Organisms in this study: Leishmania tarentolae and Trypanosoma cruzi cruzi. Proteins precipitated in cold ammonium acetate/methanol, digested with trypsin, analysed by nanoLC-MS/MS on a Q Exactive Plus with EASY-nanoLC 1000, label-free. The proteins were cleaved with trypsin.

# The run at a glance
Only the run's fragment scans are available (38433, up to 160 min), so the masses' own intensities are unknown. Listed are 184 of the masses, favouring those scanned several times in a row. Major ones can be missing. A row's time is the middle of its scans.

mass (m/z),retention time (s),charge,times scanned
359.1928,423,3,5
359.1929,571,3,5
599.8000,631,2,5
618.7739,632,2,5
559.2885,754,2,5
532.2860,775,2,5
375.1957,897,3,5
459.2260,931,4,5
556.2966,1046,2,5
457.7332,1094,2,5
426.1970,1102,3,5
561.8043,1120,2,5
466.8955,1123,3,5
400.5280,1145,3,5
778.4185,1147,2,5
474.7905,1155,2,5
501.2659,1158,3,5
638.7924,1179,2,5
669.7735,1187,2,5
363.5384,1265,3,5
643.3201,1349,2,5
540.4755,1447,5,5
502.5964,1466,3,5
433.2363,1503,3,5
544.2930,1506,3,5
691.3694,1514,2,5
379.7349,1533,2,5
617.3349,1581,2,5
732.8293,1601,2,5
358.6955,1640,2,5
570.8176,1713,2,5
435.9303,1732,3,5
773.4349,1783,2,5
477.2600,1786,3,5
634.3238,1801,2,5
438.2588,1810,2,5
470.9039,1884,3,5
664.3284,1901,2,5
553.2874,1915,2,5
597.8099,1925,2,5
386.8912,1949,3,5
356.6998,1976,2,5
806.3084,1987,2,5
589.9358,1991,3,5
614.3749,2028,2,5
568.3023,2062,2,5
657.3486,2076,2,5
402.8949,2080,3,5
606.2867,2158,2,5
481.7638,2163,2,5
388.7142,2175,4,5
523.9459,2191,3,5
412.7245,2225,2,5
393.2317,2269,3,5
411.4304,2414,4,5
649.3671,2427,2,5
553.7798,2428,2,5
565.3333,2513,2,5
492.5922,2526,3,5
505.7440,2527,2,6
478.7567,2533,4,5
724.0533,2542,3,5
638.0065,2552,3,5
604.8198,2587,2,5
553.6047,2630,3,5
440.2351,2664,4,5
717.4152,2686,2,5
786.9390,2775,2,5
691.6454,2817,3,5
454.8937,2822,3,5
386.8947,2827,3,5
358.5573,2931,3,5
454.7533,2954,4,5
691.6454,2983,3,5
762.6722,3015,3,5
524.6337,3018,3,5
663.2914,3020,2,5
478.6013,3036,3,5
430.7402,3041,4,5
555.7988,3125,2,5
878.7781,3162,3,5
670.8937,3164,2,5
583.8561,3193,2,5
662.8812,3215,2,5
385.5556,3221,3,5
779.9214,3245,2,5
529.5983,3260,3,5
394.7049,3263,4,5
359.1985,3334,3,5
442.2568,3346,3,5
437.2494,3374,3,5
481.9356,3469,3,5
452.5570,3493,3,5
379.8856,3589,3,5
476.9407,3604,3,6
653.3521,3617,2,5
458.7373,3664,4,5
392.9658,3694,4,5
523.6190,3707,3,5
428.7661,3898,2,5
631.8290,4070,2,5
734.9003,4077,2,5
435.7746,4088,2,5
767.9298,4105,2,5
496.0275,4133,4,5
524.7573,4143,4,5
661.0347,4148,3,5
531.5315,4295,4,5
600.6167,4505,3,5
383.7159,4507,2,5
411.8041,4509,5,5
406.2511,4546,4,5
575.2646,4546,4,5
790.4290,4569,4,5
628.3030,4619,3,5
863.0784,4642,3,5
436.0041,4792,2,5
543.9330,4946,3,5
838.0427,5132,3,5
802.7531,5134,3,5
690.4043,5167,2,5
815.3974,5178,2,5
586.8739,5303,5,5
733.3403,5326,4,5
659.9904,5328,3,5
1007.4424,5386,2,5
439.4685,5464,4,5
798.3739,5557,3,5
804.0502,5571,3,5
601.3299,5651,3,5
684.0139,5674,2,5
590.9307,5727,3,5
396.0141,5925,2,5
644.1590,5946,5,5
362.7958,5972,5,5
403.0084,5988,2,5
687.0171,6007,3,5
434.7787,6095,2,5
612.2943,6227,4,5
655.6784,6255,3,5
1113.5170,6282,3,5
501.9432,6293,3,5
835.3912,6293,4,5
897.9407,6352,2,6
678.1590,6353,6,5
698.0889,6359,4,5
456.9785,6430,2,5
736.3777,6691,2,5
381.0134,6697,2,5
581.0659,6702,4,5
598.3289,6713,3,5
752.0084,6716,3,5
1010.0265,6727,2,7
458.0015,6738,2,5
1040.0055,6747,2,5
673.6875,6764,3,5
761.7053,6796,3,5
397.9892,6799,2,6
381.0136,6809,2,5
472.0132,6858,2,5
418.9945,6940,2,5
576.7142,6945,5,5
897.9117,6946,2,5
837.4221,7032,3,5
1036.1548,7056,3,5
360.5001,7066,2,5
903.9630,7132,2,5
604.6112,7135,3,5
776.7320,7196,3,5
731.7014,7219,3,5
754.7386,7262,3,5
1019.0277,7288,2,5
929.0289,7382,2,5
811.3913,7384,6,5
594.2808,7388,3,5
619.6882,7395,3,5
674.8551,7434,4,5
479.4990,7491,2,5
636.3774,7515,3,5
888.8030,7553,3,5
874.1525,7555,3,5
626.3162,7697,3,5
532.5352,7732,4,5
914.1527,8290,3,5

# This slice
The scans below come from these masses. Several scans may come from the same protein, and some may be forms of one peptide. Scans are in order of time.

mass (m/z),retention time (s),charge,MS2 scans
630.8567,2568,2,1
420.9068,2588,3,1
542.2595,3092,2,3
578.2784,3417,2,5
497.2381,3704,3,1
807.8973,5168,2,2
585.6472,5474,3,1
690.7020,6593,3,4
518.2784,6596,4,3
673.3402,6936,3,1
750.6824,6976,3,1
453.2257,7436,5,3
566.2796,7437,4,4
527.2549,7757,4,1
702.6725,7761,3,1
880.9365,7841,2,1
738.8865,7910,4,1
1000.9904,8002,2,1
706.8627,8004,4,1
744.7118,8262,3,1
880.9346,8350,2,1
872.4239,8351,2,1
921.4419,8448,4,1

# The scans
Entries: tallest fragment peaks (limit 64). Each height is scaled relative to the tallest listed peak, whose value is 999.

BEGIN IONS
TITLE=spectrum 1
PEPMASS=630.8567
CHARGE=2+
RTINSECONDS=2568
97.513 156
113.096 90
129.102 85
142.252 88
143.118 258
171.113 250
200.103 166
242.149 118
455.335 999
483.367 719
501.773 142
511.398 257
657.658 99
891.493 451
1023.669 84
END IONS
Peak labels: [(891.493, "y(8)"), (171.113, "b(2) +AV"), (242.149, "b(3) +A"), (129.102, "y(1)-H2O"), (501.773, "y(9)-NH3 2+"), (143.118, "a(2)")]
Assignment: AVAQPSNPHVLK
How sure: probable
From: G domain-containing protein (ECC02_003565, A0A7J6Y9D3, Trypanosoma cruzi)

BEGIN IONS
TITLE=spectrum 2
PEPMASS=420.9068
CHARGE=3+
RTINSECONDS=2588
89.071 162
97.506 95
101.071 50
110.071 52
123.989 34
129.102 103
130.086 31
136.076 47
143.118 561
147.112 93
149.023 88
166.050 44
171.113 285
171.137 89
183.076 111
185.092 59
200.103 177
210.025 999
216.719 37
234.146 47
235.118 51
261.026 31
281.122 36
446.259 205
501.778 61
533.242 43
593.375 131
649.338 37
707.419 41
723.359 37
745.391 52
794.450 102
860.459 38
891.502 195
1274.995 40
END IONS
Peak labels: [(147.112, "y(1) +K"), (593.375, "y(5)"), (707.419, "y(6) +N"), (794.450, "y(7) +S"), (891.502, "y(8) +P"), (446.259, "y(8) 2+"), (171.113, "b(2) +AV"), (129.102, "y(1)-H2O"), (130.086, "y(1)-NH3"), (143.118, "a(2)"), (185.092, "internal PS"), (200.103, "internal AQ"), (235.118, "internal PH"), (533.242, "internal PSNPH"), (101.071, "Q immonium"), (110.071, "H immonium")]
Assignment: AVAQPSNPHVLK
How sure: confident
From: G domain-containing protein (ECC02_003565, A0A7J6Y9D3, Trypanosoma cruzi)

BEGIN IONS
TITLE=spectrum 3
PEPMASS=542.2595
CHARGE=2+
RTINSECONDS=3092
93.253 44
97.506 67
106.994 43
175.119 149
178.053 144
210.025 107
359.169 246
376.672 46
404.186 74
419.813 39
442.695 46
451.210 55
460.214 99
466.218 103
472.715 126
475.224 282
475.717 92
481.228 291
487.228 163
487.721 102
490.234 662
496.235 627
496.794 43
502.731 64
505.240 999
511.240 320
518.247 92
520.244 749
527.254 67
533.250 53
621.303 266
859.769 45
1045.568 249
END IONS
Peak labels: none
Assignment: unassigned

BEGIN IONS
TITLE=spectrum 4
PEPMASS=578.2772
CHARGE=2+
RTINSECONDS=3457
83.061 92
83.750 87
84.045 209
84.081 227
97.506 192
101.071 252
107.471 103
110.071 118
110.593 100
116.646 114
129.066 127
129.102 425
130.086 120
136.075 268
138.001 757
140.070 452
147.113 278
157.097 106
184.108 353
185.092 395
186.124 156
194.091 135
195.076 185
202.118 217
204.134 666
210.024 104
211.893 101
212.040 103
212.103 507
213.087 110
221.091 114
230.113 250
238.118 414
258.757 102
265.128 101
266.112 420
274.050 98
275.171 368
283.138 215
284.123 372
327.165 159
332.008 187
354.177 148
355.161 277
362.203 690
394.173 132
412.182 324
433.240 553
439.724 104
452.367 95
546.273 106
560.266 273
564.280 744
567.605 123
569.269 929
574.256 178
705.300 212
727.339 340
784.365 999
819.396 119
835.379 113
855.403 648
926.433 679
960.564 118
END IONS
Peak labels: [(147.113, "y(1) +K"), (204.134, "y(2) +G"), (275.171, "y(3) +A"), (362.203, "y(4) +S"), (433.240, "y(5) +A"), (564.280, "y(6) +M"), (727.339, "y(7) +Y"), (784.365, "y(8) +G"), (855.403, "y(9) +A"), (926.433, "y(10) +A"), (230.113, "b(2) +QT"), (129.102, "y(1)-H2O"), (130.086, "y(1)-NH3"), (186.124, "y(2)-H2O"), (546.273, "y(6)-H2O"), (212.103, "b(2)-H2O"), (213.087, "b(2)-NH3"), (283.138, "b(3)-H2O"), (284.123, "b(3)-NH3"), (354.177, "b(4)-H2O"), (355.161, "b(4)-NH3"), (412.182, "b(5)-NH3"), (574.256, "b(6)-H2O"), (705.300, "b(7)-H2O"), (101.071, "a(1)"), (202.118, "a(2)"), (569.269, "precursor-H2O 2+"), (129.066, "internal AG"), (221.091, "internal GY"), (84.045, "Q-NH3 immonium"), (84.081, "K-NH3 immonium"), (136.075, "Y immonium")]
Assignment: QTAAGYMASAGK
How sure: confident
From: Uncharacterized protein (C3747_58g16, A0A2V2WSF1, Trypanosoma cruzi)

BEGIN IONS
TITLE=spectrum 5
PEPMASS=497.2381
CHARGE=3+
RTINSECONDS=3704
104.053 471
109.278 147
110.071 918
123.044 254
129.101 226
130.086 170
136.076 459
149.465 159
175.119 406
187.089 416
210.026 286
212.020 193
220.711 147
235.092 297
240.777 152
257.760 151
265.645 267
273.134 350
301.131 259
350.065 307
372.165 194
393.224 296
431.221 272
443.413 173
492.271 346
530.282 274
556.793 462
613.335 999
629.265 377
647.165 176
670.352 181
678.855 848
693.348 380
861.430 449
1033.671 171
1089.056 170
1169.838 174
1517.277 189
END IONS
Peak labels: [(175.119, "y(1) +R"), (393.224, "y(3) +AF"), (530.282, "y(4) +H"), (265.645, "y(4) 2+"), (693.348, "y(5) +Y"), (861.430, "y(7) +PA"), (431.221, "y(7) 2+"), (301.131, "b(2) +HY"), (372.165, "b(3) +A"), (629.265, "b(5) +QE"), (273.134, "a(2)"), (110.071, "H immonium"), (136.076, "Y immonium")]
Assignment: HYAQEPAYHAFR
How sure: confident
From: Uncharacterized protein (C3747_58g16, A0A2V2WSF1, Trypanosoma cruzi)

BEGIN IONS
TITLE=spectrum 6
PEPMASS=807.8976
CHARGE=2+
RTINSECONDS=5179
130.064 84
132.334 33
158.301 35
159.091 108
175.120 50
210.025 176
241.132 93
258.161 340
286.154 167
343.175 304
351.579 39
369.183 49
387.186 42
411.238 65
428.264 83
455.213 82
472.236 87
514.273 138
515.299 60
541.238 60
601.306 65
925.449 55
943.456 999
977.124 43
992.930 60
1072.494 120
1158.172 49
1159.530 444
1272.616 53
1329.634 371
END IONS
Peak labels: [(175.120, "y(1) +R"), (514.273, "y(5)"), (601.306, "y(6) +S"), (943.456, "y(10)"), (472.236, "y(10) 2+"), (1072.494, "y(11) +E"), (1159.530, "y(12) +S"), (1272.616, "y(13) +L"), (1329.634, "y(14) +G"), (286.154, "b(2) +WV"), (343.175, "b(3) +G"), (925.449, "y(10)-H2O"), (258.161, "a(2)"), (387.186, "internal GLSE"), (159.091, "W immonium")]
Assignment: WVGLSEPSGTSPGANR
How sure: confident
From: G domain-containing protein (ECC02_003565, A0A7J6Y9D3, Trypanosoma cruzi)

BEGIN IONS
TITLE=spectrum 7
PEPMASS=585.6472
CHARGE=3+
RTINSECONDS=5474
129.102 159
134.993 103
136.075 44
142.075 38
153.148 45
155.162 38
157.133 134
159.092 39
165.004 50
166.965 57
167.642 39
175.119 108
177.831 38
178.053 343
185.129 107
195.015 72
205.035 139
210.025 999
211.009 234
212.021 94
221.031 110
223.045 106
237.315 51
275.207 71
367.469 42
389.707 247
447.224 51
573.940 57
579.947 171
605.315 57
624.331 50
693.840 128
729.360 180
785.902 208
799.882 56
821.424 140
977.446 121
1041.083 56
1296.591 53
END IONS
Peak labels: [(275.207, "y(2) +KK"), (693.840, "y(11) 2+"), (729.360, "y(12) 2+ +A"), (785.902, "y(13) 2+ +L"), (821.424, "y(14) 2+ +A"), (185.129, "b(2) +IA"), (129.102, "y(1)-H2O"), (157.133, "a(2)"), (447.224, "internal LAFD"), (136.075, "Y immonium")]
Assignment: IALAFDRYC[Carbamidomethyl]AIGEKK
How sure: probable
From: Uncharacterized protein (C3747_58g16, A0A2V2WSF1, Trypanosoma cruzi)

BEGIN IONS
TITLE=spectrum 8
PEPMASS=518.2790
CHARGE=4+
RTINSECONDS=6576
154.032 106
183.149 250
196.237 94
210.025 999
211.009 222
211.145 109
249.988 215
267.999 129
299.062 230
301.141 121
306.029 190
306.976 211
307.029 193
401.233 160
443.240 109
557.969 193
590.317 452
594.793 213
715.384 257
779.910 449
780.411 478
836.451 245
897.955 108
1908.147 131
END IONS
Peak labels: [(401.233, "y(6) 2+"), (594.793, "y(9) 2+ +EEE"), (715.384, "y(11) 2+ +IK"), (779.910, "y(12) 2+ +E"), (836.451, "y(13) 2+ +L"), (557.969, "y(13) 3+"), (590.317, "y(14) 3+ +P"), (780.411, "y(12) 2+ iso1")]
Assignment: GMLPLEIKEEELREVER
How sure: probable
From: Uncharacterized protein (C3747_58g16, A0A2V2WSF1, Trypanosoma cruzi)

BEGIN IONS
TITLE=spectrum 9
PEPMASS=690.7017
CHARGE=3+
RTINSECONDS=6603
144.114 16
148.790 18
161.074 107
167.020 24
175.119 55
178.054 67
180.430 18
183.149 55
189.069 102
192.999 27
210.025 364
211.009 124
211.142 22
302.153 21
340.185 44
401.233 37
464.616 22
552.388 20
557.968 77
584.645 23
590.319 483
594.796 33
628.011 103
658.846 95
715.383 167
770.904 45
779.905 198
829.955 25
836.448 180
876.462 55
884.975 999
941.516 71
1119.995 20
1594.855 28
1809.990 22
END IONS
Same neutral mass as scan 8, in a different charge state and at about the same time. Shared peaks include scan 8's y(6) 2+, y(9) 2+, y(11) 2+, y(12) 2+, y(13) 2+ and y(14) 3+.
Peak labels: [(175.119, "y(1) +R"), (401.233, "y(6) 2+"), (594.796, "y(9) 2+ +EEE"), (658.846, "y(10) 2+ +K"), (715.383, "y(11) 2+ +I"), (779.905, "y(12) 2+ +E"), (836.448, "y(13) 2+ +L"), (884.975, "y(14) 2+ +P"), (590.319, "y(14) 3+"), (941.516, "y(15) 2+ +L"), (628.011, "y(15) 3+"), (189.069, "b(2) +GM"), (302.153, "b(3) +L"), (770.904, "y(12)-H2O 2+"), (876.462, "y(14)-NH3 2+"), (161.074, "a(2)"), (183.149, "internal LP-CO"), (211.142, "internal LP"), (340.185, "internal PLE")]
Assignment: GMLPLEIKEEELREVER
How sure: confident
From: Uncharacterized protein (C3747_58g16, A0A2V2WSF1, Trypanosoma cruzi)

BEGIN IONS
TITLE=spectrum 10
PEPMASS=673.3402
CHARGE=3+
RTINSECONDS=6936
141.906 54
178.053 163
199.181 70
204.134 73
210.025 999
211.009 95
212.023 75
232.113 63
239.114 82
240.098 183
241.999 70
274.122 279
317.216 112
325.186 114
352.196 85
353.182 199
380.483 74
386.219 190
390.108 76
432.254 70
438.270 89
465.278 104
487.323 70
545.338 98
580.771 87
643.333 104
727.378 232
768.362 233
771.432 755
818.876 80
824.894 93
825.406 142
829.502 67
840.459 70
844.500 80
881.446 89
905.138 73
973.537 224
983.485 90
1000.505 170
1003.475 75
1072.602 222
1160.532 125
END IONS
Peak labels: [(432.254, "y(3) +REK"), (545.338, "y(4) +L"), (771.432, "y(6) +PE"), (386.219, "y(6) 2+"), (1000.505, "y(8) +ND"), (1160.532, "y(9) +C[Carbamidomethyl]"), (580.771, "y(9) 2+"), (768.362, "y(12) 2+ +FDL"), (824.894, "y(13) 2+ +I"), (881.446, "y(14) 2+ +L"), (983.485, "y(8)-NH3"), (239.114, "b(2)-H2O"), (240.098, "b(2)-NH3"), (352.196, "b(3)-H2O"), (353.182, "b(3)-NH3"), (465.278, "b(4)-H2O"), (727.378, "b(6)-H2O"), (840.459, "b(7)-H2O"), (274.122, "internal LC[Carbamidomethyl]"), (390.108, "internal C[Carbamidomethyl]ND")]
Assignment: QQLIFDLC[Carbamidomethyl]NDPELREK
How sure: confident
From: Uncharacterized protein (C3747_58g16, A0A2V2WSF1, Trypanosoma cruzi)

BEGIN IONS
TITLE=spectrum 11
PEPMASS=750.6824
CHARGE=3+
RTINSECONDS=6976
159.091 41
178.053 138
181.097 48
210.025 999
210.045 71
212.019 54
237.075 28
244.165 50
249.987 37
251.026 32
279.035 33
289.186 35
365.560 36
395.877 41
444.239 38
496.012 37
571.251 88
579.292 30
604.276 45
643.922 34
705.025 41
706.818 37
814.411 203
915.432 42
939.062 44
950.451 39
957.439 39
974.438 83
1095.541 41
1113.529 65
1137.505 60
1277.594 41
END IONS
Peak labels: [(244.165, "y(2) +PK"), (444.239, "y(4) +AE"), (604.276, "y(5) +C[Carbamidomethyl]"), (814.411, "y(7) +PL"), (974.438, "y(8) +C[Carbamidomethyl]"), (1137.505, "y(9) +Y"), (950.451, "b(7)"), (1113.529, "b(8) +Y"), (571.251, "internal PLC[Carbamidomethyl]AE"), (159.091, "W immonium")]
Assignment: YLKTEEWYYC[Carbamidomethyl]PLC[Carbamidomethyl]AEPK
How sure: probable
From: Uncharacterized protein (Tc00.1047053506559.314, Q4E598, Trypanosoma cruzi)

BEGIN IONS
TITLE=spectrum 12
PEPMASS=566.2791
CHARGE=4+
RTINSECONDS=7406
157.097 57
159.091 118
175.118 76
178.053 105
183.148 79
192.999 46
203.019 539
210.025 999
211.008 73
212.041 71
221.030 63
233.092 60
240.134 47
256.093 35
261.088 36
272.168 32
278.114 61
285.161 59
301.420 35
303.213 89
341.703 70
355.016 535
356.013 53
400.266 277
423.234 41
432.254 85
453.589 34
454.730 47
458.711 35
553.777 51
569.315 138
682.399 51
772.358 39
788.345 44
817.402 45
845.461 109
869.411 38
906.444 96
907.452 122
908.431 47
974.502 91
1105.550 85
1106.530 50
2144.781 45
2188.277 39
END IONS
Peak labels: [(175.118, "y(1) +R"), (303.213, "y(2) +K"), (432.254, "y(3) +E"), (569.315, "y(4) +H"), (285.161, "y(4) 2+"), (682.399, "y(5) +L"), (341.703, "y(5) 2+"), (845.461, "y(6) +Y"), (423.234, "y(6) 2+"), (974.502, "y(7) +E"), (1105.550, "y(8) +M"), (157.097, "b(2) +VG"), (869.411, "b(8)-H2O"), (159.091, "W immonium")]
Assignment: VGSEEKWAQAAMEYLHEKR
How sure: confident
From: Uncharacterized protein (C3747_58g16, A0A2V2WSF1, Trypanosoma cruzi)

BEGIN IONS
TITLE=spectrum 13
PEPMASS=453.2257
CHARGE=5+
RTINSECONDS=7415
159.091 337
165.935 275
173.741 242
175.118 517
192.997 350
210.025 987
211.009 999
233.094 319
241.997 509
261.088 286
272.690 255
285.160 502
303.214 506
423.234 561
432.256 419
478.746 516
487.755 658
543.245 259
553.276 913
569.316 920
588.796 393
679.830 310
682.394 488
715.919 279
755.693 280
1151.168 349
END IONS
The same neutral mass as scan 12, at another charge and at about the same time. Shared peaks include that scan's y(1), y(2), y(3), y(4), y(4) 2+, y(5) and y(6) 2+.
Peak labels: [(175.118, "y(1) +R"), (303.214, "y(2) +K"), (432.256, "y(3) +E"), (569.316, "y(4) +H"), (285.160, "y(4) 2+"), (682.394, "y(5) +L"), (423.234, "y(6) 2+ +Y"), (487.755, "y(7) 2+ +E"), (553.276, "y(8) 2+ +M"), (588.796, "y(9) 2+ +A"), (478.746, "y(7)-H2O 2+"), (679.830, "y(11)-NH3 2+"), (233.094, "internal ME-CO"), (261.088, "internal ME"), (159.091, "W immonium")]
Assignment: VGSEEKWAQAAMEYLHEKR
How sure: confident
From: Uncharacterized protein (C3747_58g16, A0A2V2WSF1, Trypanosoma cruzi)

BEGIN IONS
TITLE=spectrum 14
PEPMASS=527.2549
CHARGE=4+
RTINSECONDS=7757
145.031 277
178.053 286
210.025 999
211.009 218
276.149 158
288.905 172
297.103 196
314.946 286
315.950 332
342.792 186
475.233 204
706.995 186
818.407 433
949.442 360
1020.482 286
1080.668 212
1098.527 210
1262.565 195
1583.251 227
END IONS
Peak labels: [(818.407, "y(6)"), (949.442, "y(7) +M"), (475.233, "y(7) 2+"), (1020.482, "y(8) +A")]
Assignment: VGSEEKWAQAAMEYLHEK
How sure: possible
From: Uncharacterized protein (C3747_58g16, A0A2V2WSF1, Trypanosoma cruzi), if the peptide is right

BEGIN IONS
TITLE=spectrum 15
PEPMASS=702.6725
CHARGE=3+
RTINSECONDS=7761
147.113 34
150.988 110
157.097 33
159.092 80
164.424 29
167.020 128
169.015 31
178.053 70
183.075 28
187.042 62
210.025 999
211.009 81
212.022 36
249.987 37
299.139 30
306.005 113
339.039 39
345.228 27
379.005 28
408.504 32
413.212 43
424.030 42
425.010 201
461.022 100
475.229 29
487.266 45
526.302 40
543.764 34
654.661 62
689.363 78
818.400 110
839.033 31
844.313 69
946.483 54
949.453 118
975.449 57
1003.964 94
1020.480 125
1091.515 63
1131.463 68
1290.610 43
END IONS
Compared with scan 12, this peptide measures about 156.09 Da lighter. Recurring here: scan 12's b(2). Moved by the same mass: that scan's y(5) to 526.302 (y(4) here), y(6) to 689.363 (y(5) here), y(7) to 818.400 (y(6) here), y(8) to 949.453 (y(7) here).
Peak labels: [(147.113, "y(1) +K"), (413.212, "y(3) +HE"), (526.302, "y(4) +L"), (689.363, "y(5) +Y"), (818.400, "y(6) +E"), (949.453, "y(7) +M"), (475.229, "y(7) 2+"), (1020.480, "y(8) +A"), (1091.515, "y(9) +A"), (1290.610, "y(11) +AQ"), (975.449, "y(16) 2+"), (1003.964, "y(17) 2+ +G"), (157.097, "b(2) +VG"), (543.764, "b(10) 2+"), (159.092, "W immonium")]
Assignment: VGSEEKWAQAAMEYLHEK
How sure: confident
From: Uncharacterized protein (C3747_58g16, A0A2V2WSF1, Trypanosoma cruzi)

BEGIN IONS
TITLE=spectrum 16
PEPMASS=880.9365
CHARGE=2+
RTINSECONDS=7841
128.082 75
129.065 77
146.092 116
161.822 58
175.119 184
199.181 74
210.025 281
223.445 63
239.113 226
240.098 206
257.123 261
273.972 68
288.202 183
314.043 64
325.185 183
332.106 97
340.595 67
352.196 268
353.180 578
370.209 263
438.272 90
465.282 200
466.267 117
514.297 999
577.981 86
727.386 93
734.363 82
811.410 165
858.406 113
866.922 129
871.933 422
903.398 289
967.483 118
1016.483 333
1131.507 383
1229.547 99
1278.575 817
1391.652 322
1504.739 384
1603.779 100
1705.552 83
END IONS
Relative to scan 10, this peptide measures about 257.14 Da lighter. Shifted by that mass: scan 10's y(3) to 175.119 (y(1) here), y(4) to 288.202 (y(2) here), y(6) to 514.297 (y(4) here), y(9) to 903.398 (y(7) here).
Peak labels: [(175.119, "y(1) +R"), (288.202, "y(2) +L"), (514.297, "y(4) +PE"), (903.398, "y(7) +C[Carbamidomethyl]ND"), (1016.483, "y(8) +L"), (1131.507, "y(9) +D"), (1278.575, "y(10) +F"), (1391.652, "y(11) +I"), (1504.739, "y(12) +L"), (257.123, "b(2) +QQ"), (370.209, "b(3) +L"), (239.113, "b(2)-H2O"), (240.098, "b(2)-NH3"), (352.196, "b(3)-H2O"), (353.180, "b(3)-NH3"), (465.282, "b(4)-H2O"), (466.267, "b(4)-NH3"), (727.386, "b(6)-H2O"), (1229.547, "b(10)-H2O"), (871.933, "precursor-H2O 2+")]
Assignment: QQLIFDLC[Carbamidomethyl]NDPELR
How sure: confident
From: Uncharacterized protein (C3747_58g16, A0A2V2WSF1, Trypanosoma cruzi)

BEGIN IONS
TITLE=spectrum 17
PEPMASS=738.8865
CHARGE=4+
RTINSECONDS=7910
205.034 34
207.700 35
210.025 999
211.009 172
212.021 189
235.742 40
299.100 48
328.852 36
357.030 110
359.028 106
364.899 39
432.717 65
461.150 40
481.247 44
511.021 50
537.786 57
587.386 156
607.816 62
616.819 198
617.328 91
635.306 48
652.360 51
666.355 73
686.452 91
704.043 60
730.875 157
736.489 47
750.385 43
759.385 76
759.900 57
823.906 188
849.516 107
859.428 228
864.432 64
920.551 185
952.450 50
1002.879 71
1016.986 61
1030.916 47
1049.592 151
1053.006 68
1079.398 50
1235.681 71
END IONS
Peak labels: [(587.386, "y(5)"), (686.452, "y(6) +V"), (849.516, "y(7) +Y"), (920.551, "y(8) +A"), (1049.592, "y(9) +E"), (1235.681, "y(10) +W"), (864.432, "b(8)"), (432.717, "b(8) 2+"), (481.247, "b(9) 2+ +P"), (537.786, "b(10) 2+ +L"), (616.819, "b(12) 2+ +TG"), (666.355, "b(13) 2+ +V"), (730.875, "b(14) 2+ +E"), (759.385, "b(15) 2+ +G"), (823.906, "b(16) 2+ +E"), (859.428, "b(17) 2+ +A"), (635.306, "b(18) 3+ +W"), (1016.986, "b(19) 2+ +E"), (607.816, "b(12)-H2O 2+"), (750.385, "b(15)-H2O 2+")]
Assignment: HGEIREAAPLTGVEGEAWEAYVALQKK
How sure: confident
From: Uncharacterized protein (C3747_58g16, A0A2V2WSF1, Trypanosoma cruzi)

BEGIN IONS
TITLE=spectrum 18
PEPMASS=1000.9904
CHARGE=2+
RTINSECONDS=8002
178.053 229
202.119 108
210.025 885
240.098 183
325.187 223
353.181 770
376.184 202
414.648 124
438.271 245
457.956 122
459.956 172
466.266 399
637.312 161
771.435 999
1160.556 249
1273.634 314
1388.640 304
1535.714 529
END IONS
Peak labels: [(771.435, "y(6)"), (637.312, "y(10) 2+"), (1388.640, "y(11) +D"), (1535.714, "y(12) +F"), (240.098, "b(2) +[Gln->pyro-Glu]-QQ"), (353.181, "b(3) +L"), (466.266, "b(4) +I"), (325.187, "a(3)"), (438.271, "a(4)"), (376.184, "internal IFD")]
Assignment: [Gln->pyro-Glu]-QQLIFDLC[Carbamidomethyl]NDPELREK
How sure: probable
From: Uncharacterized protein (C3747_58g16, A0A2V2WSF1, Trypanosoma cruzi)

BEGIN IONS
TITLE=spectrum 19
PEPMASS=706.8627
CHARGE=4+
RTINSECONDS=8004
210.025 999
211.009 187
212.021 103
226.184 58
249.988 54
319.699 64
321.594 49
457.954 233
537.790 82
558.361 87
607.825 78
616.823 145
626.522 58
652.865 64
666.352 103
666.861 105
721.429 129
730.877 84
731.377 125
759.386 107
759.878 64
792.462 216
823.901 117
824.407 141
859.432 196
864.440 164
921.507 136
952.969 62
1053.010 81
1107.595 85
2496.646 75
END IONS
Compared with scan 17, the neutral mass is about 128.10 Da lighter. The peaks in common include scan 17's b(8), b(10) 2+, b(12) 2+, b(13) 2+, b(14) 2+, b(15) 2+, b(16) 2+ and b(17) 2+. Shifted by that mass: that scan's y(6) to 558.361 (y(5) here), y(7) to 721.429 (y(6) here), y(8) to 792.462 (y(7) here), y(9) to 921.507 (y(8) here), y(10) to 1107.595 (y(9) here).
Peak labels: [(558.361, "y(5)"), (721.429, "y(6) +Y"), (792.462, "y(7) +A"), (921.507, "y(8) +E"), (1107.595, "y(9) +W"), (864.440, "b(8)"), (537.790, "b(10) 2+ +PL"), (616.823, "b(12) 2+ +TG"), (666.352, "b(13) 2+ +V"), (730.877, "b(14) 2+ +E"), (759.386, "b(15) 2+ +G"), (823.901, "b(16) 2+ +E"), (859.432, "b(17) 2+ +A"), (607.825, "b(12)-H2O 2+"), (731.377, "b(14) 2+ iso1"), (824.407, "b(16) 2+ iso1")]
Assignment: HGEIREAAPLTGVEGEAWEAYVALQK
How sure: probable
From: Uncharacterized protein (C3747_58g16, A0A2V2WSF1, Trypanosoma cruzi)

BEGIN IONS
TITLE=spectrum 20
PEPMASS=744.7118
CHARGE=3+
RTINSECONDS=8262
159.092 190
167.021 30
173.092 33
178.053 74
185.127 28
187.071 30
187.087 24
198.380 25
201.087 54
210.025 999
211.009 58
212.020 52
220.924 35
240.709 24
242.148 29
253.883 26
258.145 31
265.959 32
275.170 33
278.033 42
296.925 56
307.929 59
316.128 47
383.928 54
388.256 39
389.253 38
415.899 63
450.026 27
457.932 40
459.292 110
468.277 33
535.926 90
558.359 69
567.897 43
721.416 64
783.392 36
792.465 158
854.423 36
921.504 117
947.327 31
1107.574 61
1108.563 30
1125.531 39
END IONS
Compared with scan 19, this peptide measures about 592.31 Da lighter. Recurring here: scan 19's y(5), y(6), y(7), y(8) and y(9).
Peak labels: [(275.170, "y(2) +QK"), (388.256, "y(3) +L"), (459.292, "y(4) +A"), (558.359, "y(5) +V"), (721.416, "y(6) +Y"), (792.465, "y(7) +A"), (921.504, "y(8) +E"), (1107.574, "y(9) +W"), (201.087, "b(2) +EA"), (1125.531, "b(12)"), (258.145, "y(2)-NH3"), (173.092, "a(2)"), (468.277, "internal PLTGV"), (159.092, "W immonium")]
Assignment: EAAPLTGVEGEAWEAYVALQK
How sure: probable
From: Uncharacterized protein (C3747_58g16, A0A2V2WSF1, Trypanosoma cruzi)

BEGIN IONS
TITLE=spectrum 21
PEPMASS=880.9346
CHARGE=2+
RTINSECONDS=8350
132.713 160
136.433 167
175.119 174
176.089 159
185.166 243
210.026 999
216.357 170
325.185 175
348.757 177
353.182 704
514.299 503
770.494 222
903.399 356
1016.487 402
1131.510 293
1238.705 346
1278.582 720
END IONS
Same precursor as scan 16, but 8 min later. Recurring here: that scan's y(1), y(4), y(7), y(8), y(9) and y(10).
Peak labels: [(175.119, "y(1) +R"), (514.299, "y(4) +PEL"), (903.399, "y(7) +C[Carbamidomethyl]ND"), (1016.487, "y(8) +L"), (1131.510, "y(9) +D"), (1278.582, "y(10) +F"), (353.182, "b(3)-NH3")]
Assignment: QQLIFDLC[Carbamidomethyl]NDPELR
How sure: probable
From: Uncharacterized protein (C3747_58g16, A0A2V2WSF1, Trypanosoma cruzi)

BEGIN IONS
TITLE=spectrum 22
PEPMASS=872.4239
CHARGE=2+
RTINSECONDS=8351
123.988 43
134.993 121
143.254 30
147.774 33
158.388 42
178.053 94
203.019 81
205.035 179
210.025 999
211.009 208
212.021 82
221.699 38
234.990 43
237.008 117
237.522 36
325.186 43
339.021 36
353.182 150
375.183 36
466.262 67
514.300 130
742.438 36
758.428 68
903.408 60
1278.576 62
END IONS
Relative to scan 21, the neutral mass is about 17.02 Da lighter. The peaks in common include scan 21's y(4), y(7) and y(10).
Peak labels: [(514.300, "y(4)"), (903.408, "y(7) +C[Carbamidomethyl]ND"), (1278.576, "y(10) +FDL"), (353.182, "b(3) +[Gln->pyro-Glu]-QQL"), (466.262, "b(4) +I"), (325.186, "a(3)")]
Assignment: [Gln->pyro-Glu]-QQLIFDLC[Carbamidomethyl]NDPELR
How sure: probable
From: Uncharacterized protein (C3747_58g16, A0A2V2WSF1, Trypanosoma cruzi)

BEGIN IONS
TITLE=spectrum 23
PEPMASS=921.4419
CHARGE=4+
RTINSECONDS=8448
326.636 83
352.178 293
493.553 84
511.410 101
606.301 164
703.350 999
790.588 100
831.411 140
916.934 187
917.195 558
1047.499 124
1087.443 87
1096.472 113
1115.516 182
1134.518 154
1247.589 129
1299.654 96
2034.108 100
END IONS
Peak labels: [(606.301, "y(5)"), (703.350, "y(6) +P"), (352.178, "y(6) 2+"), (831.411, "y(7) +Q"), (1047.499, "y(9) +SE"), (1134.518, "y(10) +S"), (1247.589, "b(12)")]
Assignment: MTEALEAMAELGM[Oxidation]EQAREEALLLSSEQPPGNYR picked at isotope +2
How sure: unlikely
Competing matches: MTEALEAM[Oxidation]AELGMEQAREEALLLSSEQPPGNYR picked at isotope +2, unlikely; M[Oxidation]TEALEAMAELGMEQAREEALLLSSEQPPGNYR picked at isotope +2, unlikely
The doubt is over which residue is modified.
From: Uncharacterized protein (C3747_58g16, A0A2V2WSF1, Trypanosoma cruzi), if the peptide is right

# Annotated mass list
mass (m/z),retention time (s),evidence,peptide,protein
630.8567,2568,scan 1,AVAQPSNPHVLK,G domain-containing protein (A0A7J6Y9D3)
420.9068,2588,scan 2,AVAQPSNPHVLK,G domain-containing protein (A0A7J6Y9D3)
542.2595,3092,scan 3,unassigned,-
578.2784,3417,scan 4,QTAAGYMASAGK,Uncharacterized protein (A0A2V2WSF1)
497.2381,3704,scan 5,HYAQEPAYHAFR,Uncharacterized protein (A0A2V2WSF1)
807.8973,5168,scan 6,WVGLSEPSGTSPGANR,G domain-containing protein (A0A7J6Y9D3)
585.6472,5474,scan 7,IALAFDRYC[Carbamidomethyl]AIGEKK,Uncharacterized protein (A0A2V2WSF1)
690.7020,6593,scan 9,GMLPLEIKEEELREVER,Uncharacterized protein (A0A2V2WSF1)
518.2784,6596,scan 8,GMLPLEIKEEELREVER,Uncharacterized protein (A0A2V2WSF1)
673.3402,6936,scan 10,QQLIFDLC[Carbamidomethyl]NDPELREK,Uncharacterized protein (A0A2V2WSF1)
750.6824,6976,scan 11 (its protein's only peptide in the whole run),YLKTEEWYYC[Carbamidomethyl]PLC[Carbamidomethyl]AEPK,Uncharacterized protein (Q4E598) (rests on one peptide)
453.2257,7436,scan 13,VGSEEKWAQAAMEYLHEKR,Uncharacterized protein (A0A2V2WSF1)
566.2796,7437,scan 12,VGSEEKWAQAAMEYLHEKR,Uncharacterized protein (A0A2V2WSF1)
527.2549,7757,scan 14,VGSEEKWAQAAMEYLHEK (uncertain),"Uncharacterized protein (A0A2V2WSF1), if the peptide is right"
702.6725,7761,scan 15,VGSEEKWAQAAMEYLHEK,Uncharacterized protein (A0A2V2WSF1)
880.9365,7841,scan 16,QQLIFDLC[Carbamidomethyl]NDPELR,Uncharacterized protein (A0A2V2WSF1)
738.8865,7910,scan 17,HGEIREAAPLTGVEGEAWEAYVALQKK,Uncharacterized protein (A0A2V2WSF1)
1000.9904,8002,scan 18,[Gln->pyro-Glu]-QQLIFDLC[Carbamidomethyl]NDPELREK,Uncharacterized protein (A0A2V2WSF1)
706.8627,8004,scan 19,HGEIREAAPLTGVEGEAWEAYVALQK,Uncharacterized protein (A0A2V2WSF1)
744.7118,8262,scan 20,EAAPLTGVEGEAWEAYVALQK,Uncharacterized protein (A0A2V2WSF1)
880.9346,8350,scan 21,QQLIFDLC[Carbamidomethyl]NDPELR,Uncharacterized protein (A0A2V2WSF1)
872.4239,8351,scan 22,[Gln->pyro-Glu]-QQLIFDLC[Carbamidomethyl]NDPELR,Uncharacterized protein (A0A2V2WSF1)
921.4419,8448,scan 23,MTEALEAMAELGM[Oxidation]EQAREEALLLSSEQPPGNYR picked at isotope +2 (only a guess),"Uncharacterized protein (A0A2V2WSF1), if the peptide is right"

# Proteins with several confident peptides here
- Scans 1, 2 and 6: 2 peptides of G domain-containing protein (ECC02_003565, A0A7J6Y9D3, Trypanosoma cruzi). These scans cover residues 134-161 of its 449 residues.
- Scans 4, 5, 7, 8, 9, 10, 12, 13, 15, 16, 17, 18, 19, 20, 21 and 22: 11 peptides of Uncharacterized protein (C3747_58g16, A0A2V2WSF1, Trypanosoma cruzi). These scans cover residues 17-47, 65-79, 195-221, 226-241 and 257-285 of its 287 residues. Scans 14 and 23 may belong here too.